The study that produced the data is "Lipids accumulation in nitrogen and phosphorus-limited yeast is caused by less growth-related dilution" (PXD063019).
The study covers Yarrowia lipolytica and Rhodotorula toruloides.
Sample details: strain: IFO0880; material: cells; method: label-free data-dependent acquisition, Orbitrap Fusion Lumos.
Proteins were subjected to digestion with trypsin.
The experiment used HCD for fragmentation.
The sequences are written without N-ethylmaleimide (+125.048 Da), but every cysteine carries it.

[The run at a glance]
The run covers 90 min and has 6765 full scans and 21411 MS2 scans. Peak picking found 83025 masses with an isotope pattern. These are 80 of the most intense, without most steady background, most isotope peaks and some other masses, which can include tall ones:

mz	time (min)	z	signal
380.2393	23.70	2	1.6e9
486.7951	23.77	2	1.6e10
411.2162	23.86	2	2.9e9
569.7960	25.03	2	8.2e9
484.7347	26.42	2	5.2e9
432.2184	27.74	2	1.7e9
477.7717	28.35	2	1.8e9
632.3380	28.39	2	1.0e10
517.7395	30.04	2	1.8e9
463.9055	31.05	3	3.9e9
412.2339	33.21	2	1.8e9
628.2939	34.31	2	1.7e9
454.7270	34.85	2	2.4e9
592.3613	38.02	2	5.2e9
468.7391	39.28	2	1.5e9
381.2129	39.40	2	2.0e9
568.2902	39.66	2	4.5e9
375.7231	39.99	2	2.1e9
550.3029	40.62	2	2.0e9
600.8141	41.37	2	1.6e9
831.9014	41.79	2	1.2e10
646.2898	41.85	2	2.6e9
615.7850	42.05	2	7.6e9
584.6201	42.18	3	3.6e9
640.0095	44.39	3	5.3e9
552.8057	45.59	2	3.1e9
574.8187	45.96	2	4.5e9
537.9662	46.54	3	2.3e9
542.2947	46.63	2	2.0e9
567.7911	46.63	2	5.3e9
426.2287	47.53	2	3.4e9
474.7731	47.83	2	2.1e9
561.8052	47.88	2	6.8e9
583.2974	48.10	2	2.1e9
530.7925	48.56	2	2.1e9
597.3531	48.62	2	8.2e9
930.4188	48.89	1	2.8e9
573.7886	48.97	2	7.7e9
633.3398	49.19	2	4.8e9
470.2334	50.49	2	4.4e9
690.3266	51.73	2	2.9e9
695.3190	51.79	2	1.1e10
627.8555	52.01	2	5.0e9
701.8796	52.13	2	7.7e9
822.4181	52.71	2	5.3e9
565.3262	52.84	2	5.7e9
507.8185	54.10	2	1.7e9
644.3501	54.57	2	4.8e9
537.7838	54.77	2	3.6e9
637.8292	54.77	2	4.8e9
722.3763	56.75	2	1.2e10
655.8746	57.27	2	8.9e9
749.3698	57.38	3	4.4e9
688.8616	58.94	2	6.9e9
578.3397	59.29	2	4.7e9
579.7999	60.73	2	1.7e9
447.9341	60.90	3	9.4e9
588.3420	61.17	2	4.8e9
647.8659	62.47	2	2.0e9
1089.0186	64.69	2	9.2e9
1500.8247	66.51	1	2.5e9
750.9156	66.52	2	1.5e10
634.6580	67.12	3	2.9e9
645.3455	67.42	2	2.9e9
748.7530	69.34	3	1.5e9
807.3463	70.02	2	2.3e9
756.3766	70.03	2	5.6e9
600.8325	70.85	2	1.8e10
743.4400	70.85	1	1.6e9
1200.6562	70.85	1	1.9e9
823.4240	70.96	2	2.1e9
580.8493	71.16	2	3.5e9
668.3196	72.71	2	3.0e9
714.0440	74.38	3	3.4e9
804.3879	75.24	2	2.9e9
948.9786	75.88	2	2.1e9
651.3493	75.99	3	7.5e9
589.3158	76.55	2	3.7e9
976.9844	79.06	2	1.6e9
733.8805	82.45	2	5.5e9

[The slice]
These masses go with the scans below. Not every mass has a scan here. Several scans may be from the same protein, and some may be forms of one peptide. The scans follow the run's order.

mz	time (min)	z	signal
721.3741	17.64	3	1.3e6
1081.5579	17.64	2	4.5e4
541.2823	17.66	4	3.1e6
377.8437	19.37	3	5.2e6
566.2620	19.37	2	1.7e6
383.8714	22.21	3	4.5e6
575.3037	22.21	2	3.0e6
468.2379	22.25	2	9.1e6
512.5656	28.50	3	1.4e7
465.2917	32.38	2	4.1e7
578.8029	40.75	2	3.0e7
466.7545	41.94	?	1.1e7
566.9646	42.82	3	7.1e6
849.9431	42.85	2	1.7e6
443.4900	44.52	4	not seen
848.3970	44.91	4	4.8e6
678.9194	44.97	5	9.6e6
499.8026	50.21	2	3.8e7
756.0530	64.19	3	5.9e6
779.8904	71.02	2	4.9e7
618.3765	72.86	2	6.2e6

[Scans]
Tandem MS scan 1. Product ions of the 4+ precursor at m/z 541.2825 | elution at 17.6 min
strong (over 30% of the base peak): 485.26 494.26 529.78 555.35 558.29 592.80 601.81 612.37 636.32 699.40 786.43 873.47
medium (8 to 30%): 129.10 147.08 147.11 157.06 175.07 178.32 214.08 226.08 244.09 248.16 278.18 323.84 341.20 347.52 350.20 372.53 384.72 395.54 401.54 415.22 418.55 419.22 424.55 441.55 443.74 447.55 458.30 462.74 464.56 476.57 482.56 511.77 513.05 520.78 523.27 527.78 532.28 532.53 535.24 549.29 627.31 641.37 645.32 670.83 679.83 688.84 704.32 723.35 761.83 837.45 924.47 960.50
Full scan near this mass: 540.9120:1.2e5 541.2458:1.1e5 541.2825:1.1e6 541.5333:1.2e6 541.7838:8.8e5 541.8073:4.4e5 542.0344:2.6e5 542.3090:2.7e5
What each peak is: 147.11 (y1) | 248.16 (y2) | 458.30 (y4) | 555.35 (y5) | 278.18 (y5^2) | 612.37 (y6) | 699.40 (y7) | 350.20 (y7^2) | 786.43 (y8) | 873.47 (y9) | 960.50 (y10) | 641.37 (b6) | 443.74 (b9^2) | 494.26 (b10^2) | 529.78 (b11^2) | 558.29 (b12^2) | 372.53 (b12^3) | 601.81 (b13^2) | 401.54 (b13^3) | 645.32 (b14^2) | 688.84 (b15^2) | 129.10 (y1-H2O) | 341.20 (y7-H2O^2) | 384.72 (y8-H2O^2) | 485.26 (b10-H2O^2) | 520.78 (b11-H2O^2) | 549.29 (b12-H2O^2) | 592.80 (b13-H2O^2) | 636.32 (b14-H2O^2) | 679.83 (b15-H2O^2) | 723.35 (b16-H2O^2) | 147.08 (int. SS-CO) | 157.06 (int. SS-H2O) | 175.07 (int. SS)
Ranking:
1. RKPTSASTGTAGSSSSSGPPITK	99%
Source protein: Enzyme activator (FGENESH: predicted gene_10.77, A0A0K3CIA8)

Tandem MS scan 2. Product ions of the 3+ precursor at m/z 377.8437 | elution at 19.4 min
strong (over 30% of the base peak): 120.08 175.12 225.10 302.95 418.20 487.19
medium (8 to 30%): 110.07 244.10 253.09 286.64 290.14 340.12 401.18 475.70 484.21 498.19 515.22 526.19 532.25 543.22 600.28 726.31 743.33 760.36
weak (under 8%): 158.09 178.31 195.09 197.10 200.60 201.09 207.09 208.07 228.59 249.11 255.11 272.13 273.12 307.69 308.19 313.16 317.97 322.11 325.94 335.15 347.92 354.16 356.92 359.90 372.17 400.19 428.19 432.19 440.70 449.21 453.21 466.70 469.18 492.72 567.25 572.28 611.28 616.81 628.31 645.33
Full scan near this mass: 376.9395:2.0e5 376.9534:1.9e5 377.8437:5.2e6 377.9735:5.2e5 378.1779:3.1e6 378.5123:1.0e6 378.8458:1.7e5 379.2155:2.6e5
What each peak is: 175.12 (y1) | 290.14 (y2) | 418.20 (y3) | 532.25 (y4) | 645.33 (y5) | 760.36 (y6) | 449.21 (y7^2) | 492.72 (y8^2) | 372.17 (b3) | 487.19 (b4) | 244.10 (b4^2) | 600.28 (b5) | 158.09 (y1-NH3) | 272.13 (y2-H2O) | 273.12 (y2-NH3) | 400.19 (y3-H2O) | 401.18 (y3-NH3) | 200.60 (y3-H2O^2) | 201.09 (y3-NH3^2) | 515.22 (y4-NH3) | 628.31 (y5-NH3) | 743.33 (y6-NH3) | 440.70 (y7-NH3^2) | 484.21 (y8-NH3^2) | 354.16 (b3-H2O) | 469.18 (b4-H2O) | 572.28 (a5) | 197.10 (int. SH-CO) | 207.09 (int. SH-H2O) | 225.10 (int. SH) | 253.09 (int. HD) | 322.11 (int. SHD-H2O) | 340.12 (int. SHD) | 453.21 (int. SHDL) | 110.07 (H immonium) | 120.08 (F immonium)
Ranking:
1. FSHDLNQDR	99%
Source protein: C3H1-type domain-containing protein (AAT19DRAFT_8957, A0A2T0AIR5)

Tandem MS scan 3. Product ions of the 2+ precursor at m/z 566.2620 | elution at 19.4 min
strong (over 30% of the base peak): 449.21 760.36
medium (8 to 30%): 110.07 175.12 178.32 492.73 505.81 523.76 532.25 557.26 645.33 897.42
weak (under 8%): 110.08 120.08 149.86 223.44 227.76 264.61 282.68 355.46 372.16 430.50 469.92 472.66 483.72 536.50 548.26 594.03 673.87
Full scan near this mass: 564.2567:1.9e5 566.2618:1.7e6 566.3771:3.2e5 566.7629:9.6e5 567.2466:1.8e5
Same neutral mass as scan 2, at another charge and at about the same time. Shared peaks include that scan's y1, y4, y5, y6, y7^2 and y8^2.
What each peak is: 175.12 (y1) | 532.25 (y4) | 645.33 (y5) | 760.36 (y6) | 897.42 (y7) | 449.21 (y7^2) | 492.73 (y8^2) | 483.72 (y8-H2O^2) | 557.26 (precursor-H2O^2) | 110.07 (H immonium) | 120.08 (F immonium)
Ranking:
1. FSHDLNQDR	99%
Source protein: C3H1-type domain-containing protein (AAT19DRAFT_8957, A0A2T0AIR5)

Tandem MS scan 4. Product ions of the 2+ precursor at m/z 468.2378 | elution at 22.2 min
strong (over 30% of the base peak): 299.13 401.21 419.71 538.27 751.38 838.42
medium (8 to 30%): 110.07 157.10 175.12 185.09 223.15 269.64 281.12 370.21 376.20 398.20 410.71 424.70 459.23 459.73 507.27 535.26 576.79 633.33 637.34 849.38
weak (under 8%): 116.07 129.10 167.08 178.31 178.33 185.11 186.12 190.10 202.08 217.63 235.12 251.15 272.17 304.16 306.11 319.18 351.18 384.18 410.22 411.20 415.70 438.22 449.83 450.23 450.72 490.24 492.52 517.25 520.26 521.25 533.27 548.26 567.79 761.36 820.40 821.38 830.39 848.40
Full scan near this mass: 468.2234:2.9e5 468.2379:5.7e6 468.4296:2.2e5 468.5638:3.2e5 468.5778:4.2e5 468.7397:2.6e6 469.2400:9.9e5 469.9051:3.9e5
What each peak is: 175.12 (y1) | 304.16 (y2) | 401.21 (y3) | 538.27 (y4) | 269.64 (y4^2) | 637.34 (y5) | 319.18 (y5^2) | 751.38 (y6) | 376.20 (y6^2) | 838.42 (y7) | 419.71 (y7^2) | 185.09 (b2) | 299.13 (b3) | 398.20 (b4) | 535.26 (b5) | 761.36 (b7) | 384.18 (y3-NH3) | 520.26 (y4-H2O) | 521.25 (y4-NH3) | 820.40 (y7-H2O) | 821.38 (y7-NH3) | 410.71 (y7-H2O^2) | 411.20 (y7-NH3^2) | 167.08 (b2-H2O) | 281.12 (b3-H2O) | 517.25 (b5-H2O) | 157.10 (a2) | 370.21 (a4) | 507.27 (a5) | 459.23 (precursor-H2O^2) | 459.73 (precursor-NH3^2) | 202.08 (int. SN) | 235.12 (int. HP) | 351.18 (int. NVH) | 110.07 (H immonium)
Ranking:
1. PSNVHPER	99%
Source protein: BY PROTMAP: gi|472582556|gb|EMS20234.1| zinc-binding oxidoreductase [Rhodosporidium toruloides NP11] gi|647399124|emb|CDR43607.1| RHTO0S08e03422g1_1 [Rhodosporidium toruloides] (FGENESH: predicted gene_5.398, A0A0K3CEK0)

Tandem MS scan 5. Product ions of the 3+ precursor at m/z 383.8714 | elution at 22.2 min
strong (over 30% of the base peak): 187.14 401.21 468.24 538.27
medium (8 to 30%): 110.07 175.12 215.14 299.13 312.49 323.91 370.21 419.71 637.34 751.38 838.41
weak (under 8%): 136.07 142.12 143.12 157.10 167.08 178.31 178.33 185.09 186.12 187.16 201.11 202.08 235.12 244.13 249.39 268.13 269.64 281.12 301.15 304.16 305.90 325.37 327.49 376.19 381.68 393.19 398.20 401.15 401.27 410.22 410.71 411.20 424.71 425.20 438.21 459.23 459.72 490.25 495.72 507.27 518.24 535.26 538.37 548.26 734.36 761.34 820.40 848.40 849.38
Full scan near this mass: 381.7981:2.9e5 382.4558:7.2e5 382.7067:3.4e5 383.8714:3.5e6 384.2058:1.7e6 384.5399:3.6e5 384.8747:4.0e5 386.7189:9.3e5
Relative to scan 4, this peptide measures about 214.13 Da heavier. The peaks in common include that scan's y3, y4, y4^2, y5, y6, y6^2, y7 and y7^2.
What each peak is: 175.12 (y1) | 304.16 (y2) | 401.21 (y3) | 201.11 (y3^2) | 538.27 (y4) | 269.64 (y4^2) | 637.34 (y5) | 751.38 (y6) | 376.19 (y6^2) | 838.41 (y7) | 419.71 (y7^2) | 468.24 (y8^2) | 312.49 (y8^3) | 215.14 (b2) | 734.36 (y6-NH3) | 820.40 (y7-H2O) | 410.71 (y7-H2O^2) | 411.20 (y7-NH3^2) | 459.23 (y8-H2O^2) | 459.72 (y8-NH3^2) | 187.14 (a2) | 157.10 (int. PS-CO) | 167.08 (int. PS-H2O) | 185.09 (int. PS) | 202.08 (int. SN) | 235.12 (int. HP) | 281.12 (int. PSN-H2O) | 299.13 (int. PSN) | 301.15 (int. SNV) | 398.20 (int. PSNV) | 438.21 (int. SNVH) | 535.26 (int. PSNVH) | 110.07 (H immonium)
Ranking:
1. TLPSNVHPER	99%
Source protein: BY PROTMAP: gi|472582556|gb|EMS20234.1| zinc-binding oxidoreductase [Rhodosporidium toruloides NP11] gi|647399124|emb|CDR43607.1| RHTO0S08e03422g1_1 [Rhodosporidium toruloides] (FGENESH: predicted gene_5.398, A0A0K3CEK0)

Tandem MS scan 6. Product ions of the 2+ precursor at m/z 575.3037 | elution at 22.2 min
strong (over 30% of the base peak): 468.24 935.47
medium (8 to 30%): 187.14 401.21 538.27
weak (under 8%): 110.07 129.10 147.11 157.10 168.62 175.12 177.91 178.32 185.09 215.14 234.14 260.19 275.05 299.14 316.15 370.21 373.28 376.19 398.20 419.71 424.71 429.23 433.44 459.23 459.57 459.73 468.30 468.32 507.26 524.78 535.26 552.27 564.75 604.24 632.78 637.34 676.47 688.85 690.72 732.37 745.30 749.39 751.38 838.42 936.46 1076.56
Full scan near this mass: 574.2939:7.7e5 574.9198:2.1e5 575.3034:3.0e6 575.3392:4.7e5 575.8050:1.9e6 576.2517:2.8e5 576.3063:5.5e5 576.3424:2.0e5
Same neutral mass as scan 5, at another charge and at about the same time. Recurring here: that scan's y3, y4, y5, y6, y6^2, y7, y7^2 and y8^2.
What each peak is: 175.12 (y1) | 401.21 (y3) | 538.27 (y4) | 637.34 (y5) | 751.38 (y6) | 376.19 (y6^2) | 838.42 (y7) | 419.71 (y7^2) | 935.47 (y8) | 468.24 (y8^2) | 524.78 (y9^2) | 215.14 (b2) | 749.39 (b7) | 459.23 (y8-H2O^2) | 459.73 (y8-NH3^2) | 732.37 (b7-NH3) | 187.14 (a2) | 157.10 (int. PS-CO) | 185.09 (int. PS) | 299.14 (int. PSN) | 398.20 (int. PSNV) | 535.26 (int. PSNVH) | 110.07 (H immonium)
Ranking:
1. TLPSNVHPER	99%
Source protein: BY PROTMAP: gi|472582556|gb|EMS20234.1| zinc-binding oxidoreductase [Rhodosporidium toruloides NP11] gi|647399124|emb|CDR43607.1| RHTO0S08e03422g1_1 [Rhodosporidium toruloides] (FGENESH: predicted gene_5.398, A0A0K3CEK0)

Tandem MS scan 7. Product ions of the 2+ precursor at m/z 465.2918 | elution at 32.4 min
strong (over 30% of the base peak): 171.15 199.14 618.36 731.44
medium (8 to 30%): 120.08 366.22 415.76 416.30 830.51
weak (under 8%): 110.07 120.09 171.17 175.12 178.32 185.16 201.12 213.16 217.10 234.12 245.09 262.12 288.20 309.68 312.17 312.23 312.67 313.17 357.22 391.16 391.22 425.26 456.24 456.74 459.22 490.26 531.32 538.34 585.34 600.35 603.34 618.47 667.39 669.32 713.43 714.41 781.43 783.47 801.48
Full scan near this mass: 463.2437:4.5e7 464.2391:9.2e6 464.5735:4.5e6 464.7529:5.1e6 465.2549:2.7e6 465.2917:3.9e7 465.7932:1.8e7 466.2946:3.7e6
What each peak is: 416.30 (y3) | 531.32 (y4) | 618.36 (y5) | 309.68 (y5^2) | 731.44 (y6) | 366.22 (y6^2) | 830.51 (y7) | 415.76 (y7^2) | 199.14 (b2) | 312.23 (b3) | 783.47 (b7) | 600.35 (y5-H2O) | 713.43 (y6-H2O) | 714.41 (y6-NH3) | 357.22 (y6-H2O^2) | 171.15 (a2) | 185.16 (int. VL-CO) | 201.12 (int. LS) | 213.16 (int. VL)
Ranking:
1. VVLSDLRK	99%
Source protein: Short-chain dehydrogenase/reductase SDR family protein (FGENESH: predicted gene_1.637, A0A0K3CCB9)

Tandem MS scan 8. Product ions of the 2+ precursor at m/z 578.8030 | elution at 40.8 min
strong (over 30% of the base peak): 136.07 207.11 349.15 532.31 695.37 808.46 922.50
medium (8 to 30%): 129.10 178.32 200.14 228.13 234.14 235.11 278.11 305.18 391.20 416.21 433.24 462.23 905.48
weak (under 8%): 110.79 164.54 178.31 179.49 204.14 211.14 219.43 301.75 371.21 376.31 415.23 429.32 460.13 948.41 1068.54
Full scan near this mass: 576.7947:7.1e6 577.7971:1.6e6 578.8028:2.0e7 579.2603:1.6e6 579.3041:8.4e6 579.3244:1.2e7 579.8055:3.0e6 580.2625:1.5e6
What each peak is: 234.14 (y2) | 305.18 (y3) | 433.24 (y4) | 532.31 (y5) | 695.37 (y6) | 808.46 (y7) | 922.50 (y8) | 235.11 (b2) | 349.15 (b3) | 462.23 (b4) | 129.10 (y1-H2O) | 415.23 (y4-H2O) | 416.21 (y4-NH3) | 905.48 (y8-NH3) | 1068.54 (y9-NH3) | 207.11 (a2) | 200.14 (int. NL-CO) | 228.13 (int. NL) | 278.11 (int. YN) | 391.20 (int. YNL) | 136.07 (Y immonium)
Ranking:
1. AYNLYVQASK	99%
Source protein: Enzyme activator (FGENESH: predicted gene_10.77, A0A0K3CIA8)

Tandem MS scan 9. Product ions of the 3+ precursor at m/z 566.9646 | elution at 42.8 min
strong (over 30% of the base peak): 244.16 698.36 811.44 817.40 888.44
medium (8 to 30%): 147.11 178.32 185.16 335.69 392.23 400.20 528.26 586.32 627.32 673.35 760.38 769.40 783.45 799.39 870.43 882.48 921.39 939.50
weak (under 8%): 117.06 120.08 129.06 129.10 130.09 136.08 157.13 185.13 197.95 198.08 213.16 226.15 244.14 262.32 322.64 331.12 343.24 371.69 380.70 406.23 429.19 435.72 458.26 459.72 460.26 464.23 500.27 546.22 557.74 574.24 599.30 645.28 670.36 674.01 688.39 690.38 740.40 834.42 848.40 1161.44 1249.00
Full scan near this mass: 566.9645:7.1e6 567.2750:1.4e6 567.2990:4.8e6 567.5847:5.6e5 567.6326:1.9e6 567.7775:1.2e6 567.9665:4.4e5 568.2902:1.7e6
What each peak is: 147.11 (y1) | 244.16 (y2) | 343.24 (y3) | 458.26 (y4) | 586.32 (y5) | 673.35 (y6) | 760.38 (y7) | 380.70 (y7^2) | 817.40 (y8) | 888.44 (y9) | 129.06 (b2) | 429.19 (b4) | 528.26 (b5) | 627.32 (b6) | 698.36 (b7) | 811.44 (b8) | 406.23 (b8^2) | 882.48 (b9) | 939.50 (b10) | 129.10 (y1-H2O) | 130.09 (y1-NH3) | 226.15 (y2-H2O) | 371.69 (y7-H2O^2) | 799.39 (y8-H2O) | 400.20 (y8-H2O^2) | 870.43 (y9-H2O) | 435.72 (y9-H2O^2) | 670.36 (a7) | 783.45 (a8) | 157.13 (int. AI-CO) | 185.13 (int. AI) | 331.12 (int. SQD) | 136.08 (Y immonium)
Ranking:
1. AGYHVVAIAGSSQDVPK	99%
Source protein: BY PROTMAP: gi|472582556|gb|EMS20234.1| zinc-binding oxidoreductase [Rhodosporidium toruloides NP11] gi|647399124|emb|CDR43607.1| RHTO0S08e03422g1_1 [Rhodosporidium toruloides] (FGENESH: predicted gene_5.398, A0A0K3CEK0)

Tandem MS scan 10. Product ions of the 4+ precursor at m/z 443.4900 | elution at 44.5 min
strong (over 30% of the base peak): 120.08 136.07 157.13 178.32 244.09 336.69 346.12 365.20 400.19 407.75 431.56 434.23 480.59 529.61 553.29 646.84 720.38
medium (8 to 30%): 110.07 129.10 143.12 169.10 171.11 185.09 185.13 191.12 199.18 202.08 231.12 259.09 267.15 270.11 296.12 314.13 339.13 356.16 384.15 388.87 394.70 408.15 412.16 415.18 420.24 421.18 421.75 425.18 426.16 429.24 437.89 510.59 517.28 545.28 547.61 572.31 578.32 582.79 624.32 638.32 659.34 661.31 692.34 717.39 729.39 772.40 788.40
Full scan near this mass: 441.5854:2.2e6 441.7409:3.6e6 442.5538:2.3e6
What each peak is: nothing assigned
Ranking: no reliable match

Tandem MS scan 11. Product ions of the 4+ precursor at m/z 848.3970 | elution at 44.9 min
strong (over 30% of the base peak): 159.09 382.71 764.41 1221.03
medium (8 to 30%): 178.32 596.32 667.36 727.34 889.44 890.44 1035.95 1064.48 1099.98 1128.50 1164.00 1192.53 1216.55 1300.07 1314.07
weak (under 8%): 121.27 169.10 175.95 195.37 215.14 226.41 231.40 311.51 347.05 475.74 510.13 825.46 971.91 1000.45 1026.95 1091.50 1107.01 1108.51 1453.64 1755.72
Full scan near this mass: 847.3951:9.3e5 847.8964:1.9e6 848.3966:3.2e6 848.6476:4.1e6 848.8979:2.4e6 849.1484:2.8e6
What each peak is: 596.32 (y6) | 667.36 (y7) | 764.41 (y8) | 382.71 (y8^2) | 475.74 (y9^2) | 1216.55 (b13) | 1000.45 (b22^2) | 1035.95 (b23^2) | 1064.48 (b24^2) | 1099.98 (b25^2) | 1128.50 (b26^2) | 1164.00 (b27^2) | 1192.53 (b28^2) | 1221.03 (b29^2) | 1314.07 (b30^2) | 1026.95 (b23-H2O^2) | 1091.50 (b25-NH3^2) | 169.10 (int. PA) | 159.09 (W immonium)
Ranking:
1. GRGDGTASVNSVDSGPGHSFGGAGAGAGGWPAGGVHAR	90%
Source protein: Enzyme activator (FGENESH: predicted gene_10.77, A0A0K3CIA8)

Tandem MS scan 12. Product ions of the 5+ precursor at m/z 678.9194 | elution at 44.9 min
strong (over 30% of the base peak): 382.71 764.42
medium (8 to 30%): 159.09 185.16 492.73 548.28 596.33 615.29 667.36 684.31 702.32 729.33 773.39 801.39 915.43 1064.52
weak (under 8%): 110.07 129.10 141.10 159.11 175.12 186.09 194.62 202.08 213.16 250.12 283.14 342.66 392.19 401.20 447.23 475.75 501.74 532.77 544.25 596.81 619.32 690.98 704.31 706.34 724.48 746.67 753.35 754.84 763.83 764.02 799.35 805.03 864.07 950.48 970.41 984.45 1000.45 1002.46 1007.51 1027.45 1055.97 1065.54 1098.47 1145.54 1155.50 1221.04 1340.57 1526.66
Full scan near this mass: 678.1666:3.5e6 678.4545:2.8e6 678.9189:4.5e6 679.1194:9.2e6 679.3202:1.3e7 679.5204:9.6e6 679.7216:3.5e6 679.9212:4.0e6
The same neutral mass as scan 11, in a different charge state and at about the same time. The peaks in common include scan 11's b22^2, b29^2, y6, y7, y8, y8^2 and y9^2.
What each peak is: 175.12 (y1) | 596.33 (y6) | 667.36 (y7) | 764.42 (y8) | 382.71 (y8^2) | 950.48 (y9) | 475.75 (y9^2) | 1007.51 (y10) | 532.77 (y11^2) | 596.81 (y13^2) | 1145.54 (y26^2) | 764.02 (y26^3) | 864.07 (y29^3) | 544.25 (b6) | 615.29 (b7) | 702.32 (b8) | 801.39 (b9) | 401.20 (b9^2) | 915.43 (b10) | 1002.46 (b11) | 501.74 (b11^2) | 729.33 (b16^2) | 1000.45 (b22^2) | 690.98 (b23^3) | 1221.04 (b29^2) | 684.31 (b8-H2O) | 342.66 (b8-H2O^2) | 392.19 (b9-H2O^2) | 984.45 (b11-H2O) | 492.73 (b11-H2O^2) | 1027.45 (b23-NH3^2) | 1055.97 (b24-NH3^2) | 1155.50 (b27-NH3^2) | 773.39 (a9) | 186.09 (int. GGA) | 202.08 (int. NS) | 283.14 (int. PAGG) | 110.07 (H immonium) | 159.09 (W immonium)
Ranking:
1. GRGDGTASVNSVDSGPGHSFGGAGAGAGGWPAGGVHAR	90%
Source protein: Enzyme activator (FGENESH: predicted gene_10.77, A0A0K3CIA8)

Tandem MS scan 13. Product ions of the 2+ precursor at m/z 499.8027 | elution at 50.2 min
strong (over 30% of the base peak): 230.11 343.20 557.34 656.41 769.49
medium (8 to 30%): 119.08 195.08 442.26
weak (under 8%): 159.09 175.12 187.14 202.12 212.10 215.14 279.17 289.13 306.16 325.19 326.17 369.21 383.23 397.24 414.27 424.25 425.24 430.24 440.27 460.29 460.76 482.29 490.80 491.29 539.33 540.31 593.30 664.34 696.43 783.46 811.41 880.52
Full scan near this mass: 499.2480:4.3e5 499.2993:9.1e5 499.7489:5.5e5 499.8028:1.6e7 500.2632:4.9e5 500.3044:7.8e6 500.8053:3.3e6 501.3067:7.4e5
What each peak is: 175.12 (y1) | 460.29 (y4) | 557.34 (y5) | 279.17 (y5^2) | 656.41 (y6) | 769.49 (y7) | 230.11 (b2) | 343.20 (b3) | 442.26 (b4) | 540.31 (y5-NH3) | 880.52 (y8-NH3) | 440.27 (y8-H2O^2) | 212.10 (b2-H2O) | 325.19 (b3-H2O) | 326.17 (b3-NH3) | 424.25 (b4-H2O) | 425.24 (b4-NH3) | 202.12 (a2) | 414.27 (a4) | 490.80 (precursor-H2O^2) | 491.29 (precursor-NH3^2) | 369.21 (int. VPTA) | 383.23 (int. PTAL)
Ranking:
1. TQLVPTALR	99%
Source protein: BY PROTMAP: gi|472585495|gb|EMS23049.1| regulator of chromosome condensation [Rhodosporidium toruloides NP11] gi|647399391|emb|CDR44129.1| RHTO0S09e00232g1_1 [Rhodosporidium toruloides] (FGENESH: predicted gene_11.330, A0A0K3CM03)
Likely interfering peptide: WFAYGPTR/2 at m/z 499.25, with 430.24 (y4) | 593.30 (y5) | 664.34 (y6) | 811.41 (y7)

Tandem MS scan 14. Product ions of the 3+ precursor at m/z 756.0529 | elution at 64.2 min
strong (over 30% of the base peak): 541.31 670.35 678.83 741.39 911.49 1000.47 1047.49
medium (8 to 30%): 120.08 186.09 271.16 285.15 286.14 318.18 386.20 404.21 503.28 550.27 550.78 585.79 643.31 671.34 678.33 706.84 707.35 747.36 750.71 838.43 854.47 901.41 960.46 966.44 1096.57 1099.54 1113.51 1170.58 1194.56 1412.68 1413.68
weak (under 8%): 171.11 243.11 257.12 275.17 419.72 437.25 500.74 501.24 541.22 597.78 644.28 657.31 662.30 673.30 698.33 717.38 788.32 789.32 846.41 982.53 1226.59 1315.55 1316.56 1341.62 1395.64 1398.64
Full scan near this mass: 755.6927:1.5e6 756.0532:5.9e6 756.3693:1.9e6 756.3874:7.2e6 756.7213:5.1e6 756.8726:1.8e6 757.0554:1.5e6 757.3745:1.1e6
What each peak is: 541.31 (y5) | 271.16 (y5^2) | 670.35 (y6) | 741.39 (y7) | 854.47 (y8) | 911.49 (y9) | 982.53 (y10) | 1096.57 (y11) | 673.30 (b6) | 788.32 (b7) | 901.41 (b8) | 1000.47 (b9) | 500.74 (b9^2) | 1099.54 (b10) | 550.27 (b10^2) | 1170.58 (b11) | 585.79 (b11^2) | 678.33 (b13^2) | 1412.68 (b14) | 706.84 (b14^2) | 1395.64 (b14-NH3) | 698.33 (b14-NH3^2) | 186.09 (int. AN) | 243.11 (int. NAG) | 257.12 (int. ANA) | 285.15 (int. VAN) | 501.24 (b9^2 13C) | 550.78 (b10^2 13C) | 707.35 (b14^2 13C) | 1413.68 (b14 13C)
Ranking:
1. DTYGHVDIVVANAGIAEPPTAR	99%
Source protein: Short-chain dehydrogenase/reductase SDR family protein (FGENESH: predicted gene_1.637, A0A0K3CCB9)
Likely interfering peptide: LGFFSNEDVVEQK/2 at m/z 756.37, with 171.11 (b2) | 275.17 (y2) | 318.18 (b3) | 404.21 (y3) | 503.28 (y4) | 717.38 (y6) | 960.46 (y8) | 1047.49 (y9) | 1194.56 (y10) | 1341.62 (y11)

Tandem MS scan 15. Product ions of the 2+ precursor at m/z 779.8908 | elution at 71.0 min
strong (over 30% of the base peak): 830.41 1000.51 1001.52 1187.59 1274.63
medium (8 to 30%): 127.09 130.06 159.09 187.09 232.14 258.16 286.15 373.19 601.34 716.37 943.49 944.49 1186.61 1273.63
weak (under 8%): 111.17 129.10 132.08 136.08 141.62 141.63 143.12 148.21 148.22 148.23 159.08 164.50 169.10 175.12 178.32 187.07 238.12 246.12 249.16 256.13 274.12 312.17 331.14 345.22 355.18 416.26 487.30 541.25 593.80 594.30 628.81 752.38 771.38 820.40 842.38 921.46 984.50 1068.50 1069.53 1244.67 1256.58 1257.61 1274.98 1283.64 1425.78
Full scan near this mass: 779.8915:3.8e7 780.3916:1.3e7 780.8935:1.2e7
What each peak is: 175.12 (y1) | 232.14 (y2) | 345.22 (y3) | 416.26 (y4) | 487.30 (y5) | 601.34 (y6) | 716.37 (y7) | 830.41 (y8) | 943.49 (y9) | 1000.51 (y10) | 593.80 (y11^2) | 1273.63 (y12) | 286.15 (b2) | 373.19 (b3) | 628.81 (y12-NH3^2) | 355.18 (b3-H2O) | 541.25 (b4-H2O) | 258.16 (a2) | 771.38 (precursor-NH3^2) | 246.12 (int. WS-CO) | 274.12 (int. WS) | 331.14 (int. SWG) | 159.09 (W immonium)
Ranking:
1. VWSWGINDNAALGR	99%
Source protein: BY PROTMAP: gi|472585495|gb|EMS23049.1| regulator of chromosome condensation [Rhodosporidium toruloides NP11] gi|647399391|emb|CDR44129.1| RHTO0S09e00232g1_1 [Rhodosporidium toruloides] (FGENESH: predicted gene_11.330, A0A0K3CM03)

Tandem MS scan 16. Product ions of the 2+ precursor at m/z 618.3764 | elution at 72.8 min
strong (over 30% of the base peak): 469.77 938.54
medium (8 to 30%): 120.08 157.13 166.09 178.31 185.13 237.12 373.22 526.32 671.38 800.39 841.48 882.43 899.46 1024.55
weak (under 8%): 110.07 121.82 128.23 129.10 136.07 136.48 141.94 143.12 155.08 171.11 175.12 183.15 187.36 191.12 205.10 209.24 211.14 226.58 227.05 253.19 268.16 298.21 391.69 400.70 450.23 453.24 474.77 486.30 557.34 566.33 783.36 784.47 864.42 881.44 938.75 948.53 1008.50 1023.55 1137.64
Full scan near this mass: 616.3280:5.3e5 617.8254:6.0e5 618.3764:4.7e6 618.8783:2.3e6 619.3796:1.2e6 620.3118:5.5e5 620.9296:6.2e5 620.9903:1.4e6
What each peak is: 175.12 (y1) | 373.22 (y3) | 486.30 (y4) | 557.34 (y5) | 671.38 (y6) | 784.47 (y7) | 841.48 (y8) | 938.54 (y9) | 469.77 (y9^2) | 526.32 (y10^2) | 185.13 (b2) | 298.21 (b3) | 157.13 (a2) | 143.12 (int. GL-CO) | 155.08 (int. PG) | 171.11 (int. GL) | 183.15 (int. IP-CO) | 211.14 (int. IP) | 268.16 (int. IPG) | 453.24 (int. PGLNA) | 566.33 (int. PGLNAL)
Ranking:
1. AIIPGLNALPTR	99%
Source protein: BY PROTMAP: gi|472585495|gb|EMS23049.1| regulator of chromosome condensation [Rhodosporidium toruloides NP11] gi|647399391|emb|CDR44129.1| RHTO0S09e00232g1_1 [Rhodosporidium toruloides] (FGENESH: predicted gene_11.330, A0A0K3CM03)

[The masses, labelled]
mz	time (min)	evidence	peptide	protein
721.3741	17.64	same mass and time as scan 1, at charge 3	RKPTSASTGTAGSSSSSGPPITK	Enzyme activator (A0A0K3CIA8)
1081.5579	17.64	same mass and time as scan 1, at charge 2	RKPTSASTGTAGSSSSSGPPITK	Enzyme activator (A0A0K3CIA8)
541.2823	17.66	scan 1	RKPTSASTGTAGSSSSSGPPITK	Enzyme activator (A0A0K3CIA8)
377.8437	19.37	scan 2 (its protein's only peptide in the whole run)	FSHDLNQDR	C3H1-type domain-containing protein (A0A2T0AIR5) (rests on one peptide)
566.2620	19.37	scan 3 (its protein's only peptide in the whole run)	FSHDLNQDR	C3H1-type domain-containing protein (A0A2T0AIR5) (rests on one peptide)
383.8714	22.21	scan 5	TLPSNVHPER	BY PROTMAP: gi|472582556|gb|EMS20234.1| zinc-binding oxidoreductase [Rhodosporidium toruloides NP11] gi|647399124|emb|CDR43607.1| RHTO0S08e03422g1_1 [Rhodosporidium toruloides] (A0A0K3CEK0)
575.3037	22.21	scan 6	TLPSNVHPER	BY PROTMAP: gi|472582556|gb|EMS20234.1| zinc-binding oxidoreductase [Rhodosporidium toruloides NP11] gi|647399124|emb|CDR43607.1| RHTO0S08e03422g1_1 [Rhodosporidium toruloides] (A0A0K3CEK0)
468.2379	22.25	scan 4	PSNVHPER	BY PROTMAP: gi|472582556|gb|EMS20234.1| zinc-binding oxidoreductase [Rhodosporidium toruloides NP11] gi|647399124|emb|CDR43607.1| RHTO0S08e03422g1_1 [Rhodosporidium toruloides] (A0A0K3CEK0)
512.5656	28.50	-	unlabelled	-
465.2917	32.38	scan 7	VVLSDLRK	Short-chain dehydrogenase/reductase SDR family protein (A0A0K3CCB9)
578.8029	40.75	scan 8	AYNLYVQASK	Enzyme activator (A0A0K3CIA8)
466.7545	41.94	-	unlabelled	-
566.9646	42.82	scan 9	AGYHVVAIAGSSQDVPK	BY PROTMAP: gi|472582556|gb|EMS20234.1| zinc-binding oxidoreductase [Rhodosporidium toruloides NP11] gi|647399124|emb|CDR43607.1| RHTO0S08e03422g1_1 [Rhodosporidium toruloides] (A0A0K3CEK0)
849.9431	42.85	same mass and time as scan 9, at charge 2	AGYHVVAIAGSSQDVPK	BY PROTMAP: gi|472582556|gb|EMS20234.1| zinc-binding oxidoreductase [Rhodosporidium toruloides NP11] gi|647399124|emb|CDR43607.1| RHTO0S08e03422g1_1 [Rhodosporidium toruloides] (A0A0K3CEK0)
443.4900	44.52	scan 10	unlabelled	-
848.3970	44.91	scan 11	GRGDGTASVNSVDSGPGHSFGGAGAGAGGWPAGGVHAR	Enzyme activator (A0A0K3CIA8)
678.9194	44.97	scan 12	GRGDGTASVNSVDSGPGHSFGGAGAGAGGWPAGGVHAR	Enzyme activator (A0A0K3CIA8)
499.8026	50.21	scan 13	TQLVPTALR	BY PROTMAP: gi|472585495|gb|EMS23049.1| regulator of chromosome condensation [Rhodosporidium toruloides NP11] gi|647399391|emb|CDR44129.1| RHTO0S09e00232g1_1 [Rhodosporidium toruloides] (A0A0K3CM03)
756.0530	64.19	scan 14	DTYGHVDIVVANAGIAEPPTAR	Short-chain dehydrogenase/reductase SDR family protein (A0A0K3CCB9)
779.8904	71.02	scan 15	VWSWGINDNAALGR	BY PROTMAP: gi|472585495|gb|EMS23049.1| regulator of chromosome condensation [Rhodosporidium toruloides NP11] gi|647399391|emb|CDR44129.1| RHTO0S09e00232g1_1 [Rhodosporidium toruloides] (A0A0K3CM03)
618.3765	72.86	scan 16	AIIPGLNALPTR	BY PROTMAP: gi|472585495|gb|EMS23049.1| regulator of chromosome condensation [Rhodosporidium toruloides NP11] gi|647399391|emb|CDR44129.1| RHTO0S09e00232g1_1 [Rhodosporidium toruloides] (A0A0K3CM03)

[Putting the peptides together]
- Scans 1, 8, 11 and 12: 3 peptides of Enzyme activator (FGENESH: predicted gene_10.77, A0A0K3CIA8). These scans cover residues 240-277, 504-526 and 625-634 of its 928 residues.
- Scans 4, 5, 6 and 9: 3 peptides of BY PROTMAP: gi|472582556|gb|EMS20234.1| zinc-binding oxidoreductase [Rhodosporidium toruloides NP11] gi|647399124|emb|CDR43607.1| RHTO0S08e03422g1_1 [Rhodosporidium toruloides] (FGENESH: predicted gene_5.398, A0A0K3CEK0). These scans cover residues 168-184 and 255-264 of its 337 residues.
- Scans 7 and 14: 2 peptides of Short-chain dehydrogenase/reductase SDR family protein (FGENESH: predicted gene_1.637, A0A0K3CCB9). These scans cover residues 73-80 and 119-140 of its 340 residues.
- Scans 13, 15 and 16: 3 peptides of BY PROTMAP: gi|472585495|gb|EMS23049.1| regulator of chromosome condensation [Rhodosporidium toruloides NP11] gi|647399391|emb|CDR44129.1| RHTO0S09e00232g1_1 [Rhodosporidium toruloides] (FGENESH: predicted gene_11.330, A0A0K3CM03). These scans cover residues 118-129, 225-238 and 310-318 of its 722 residues.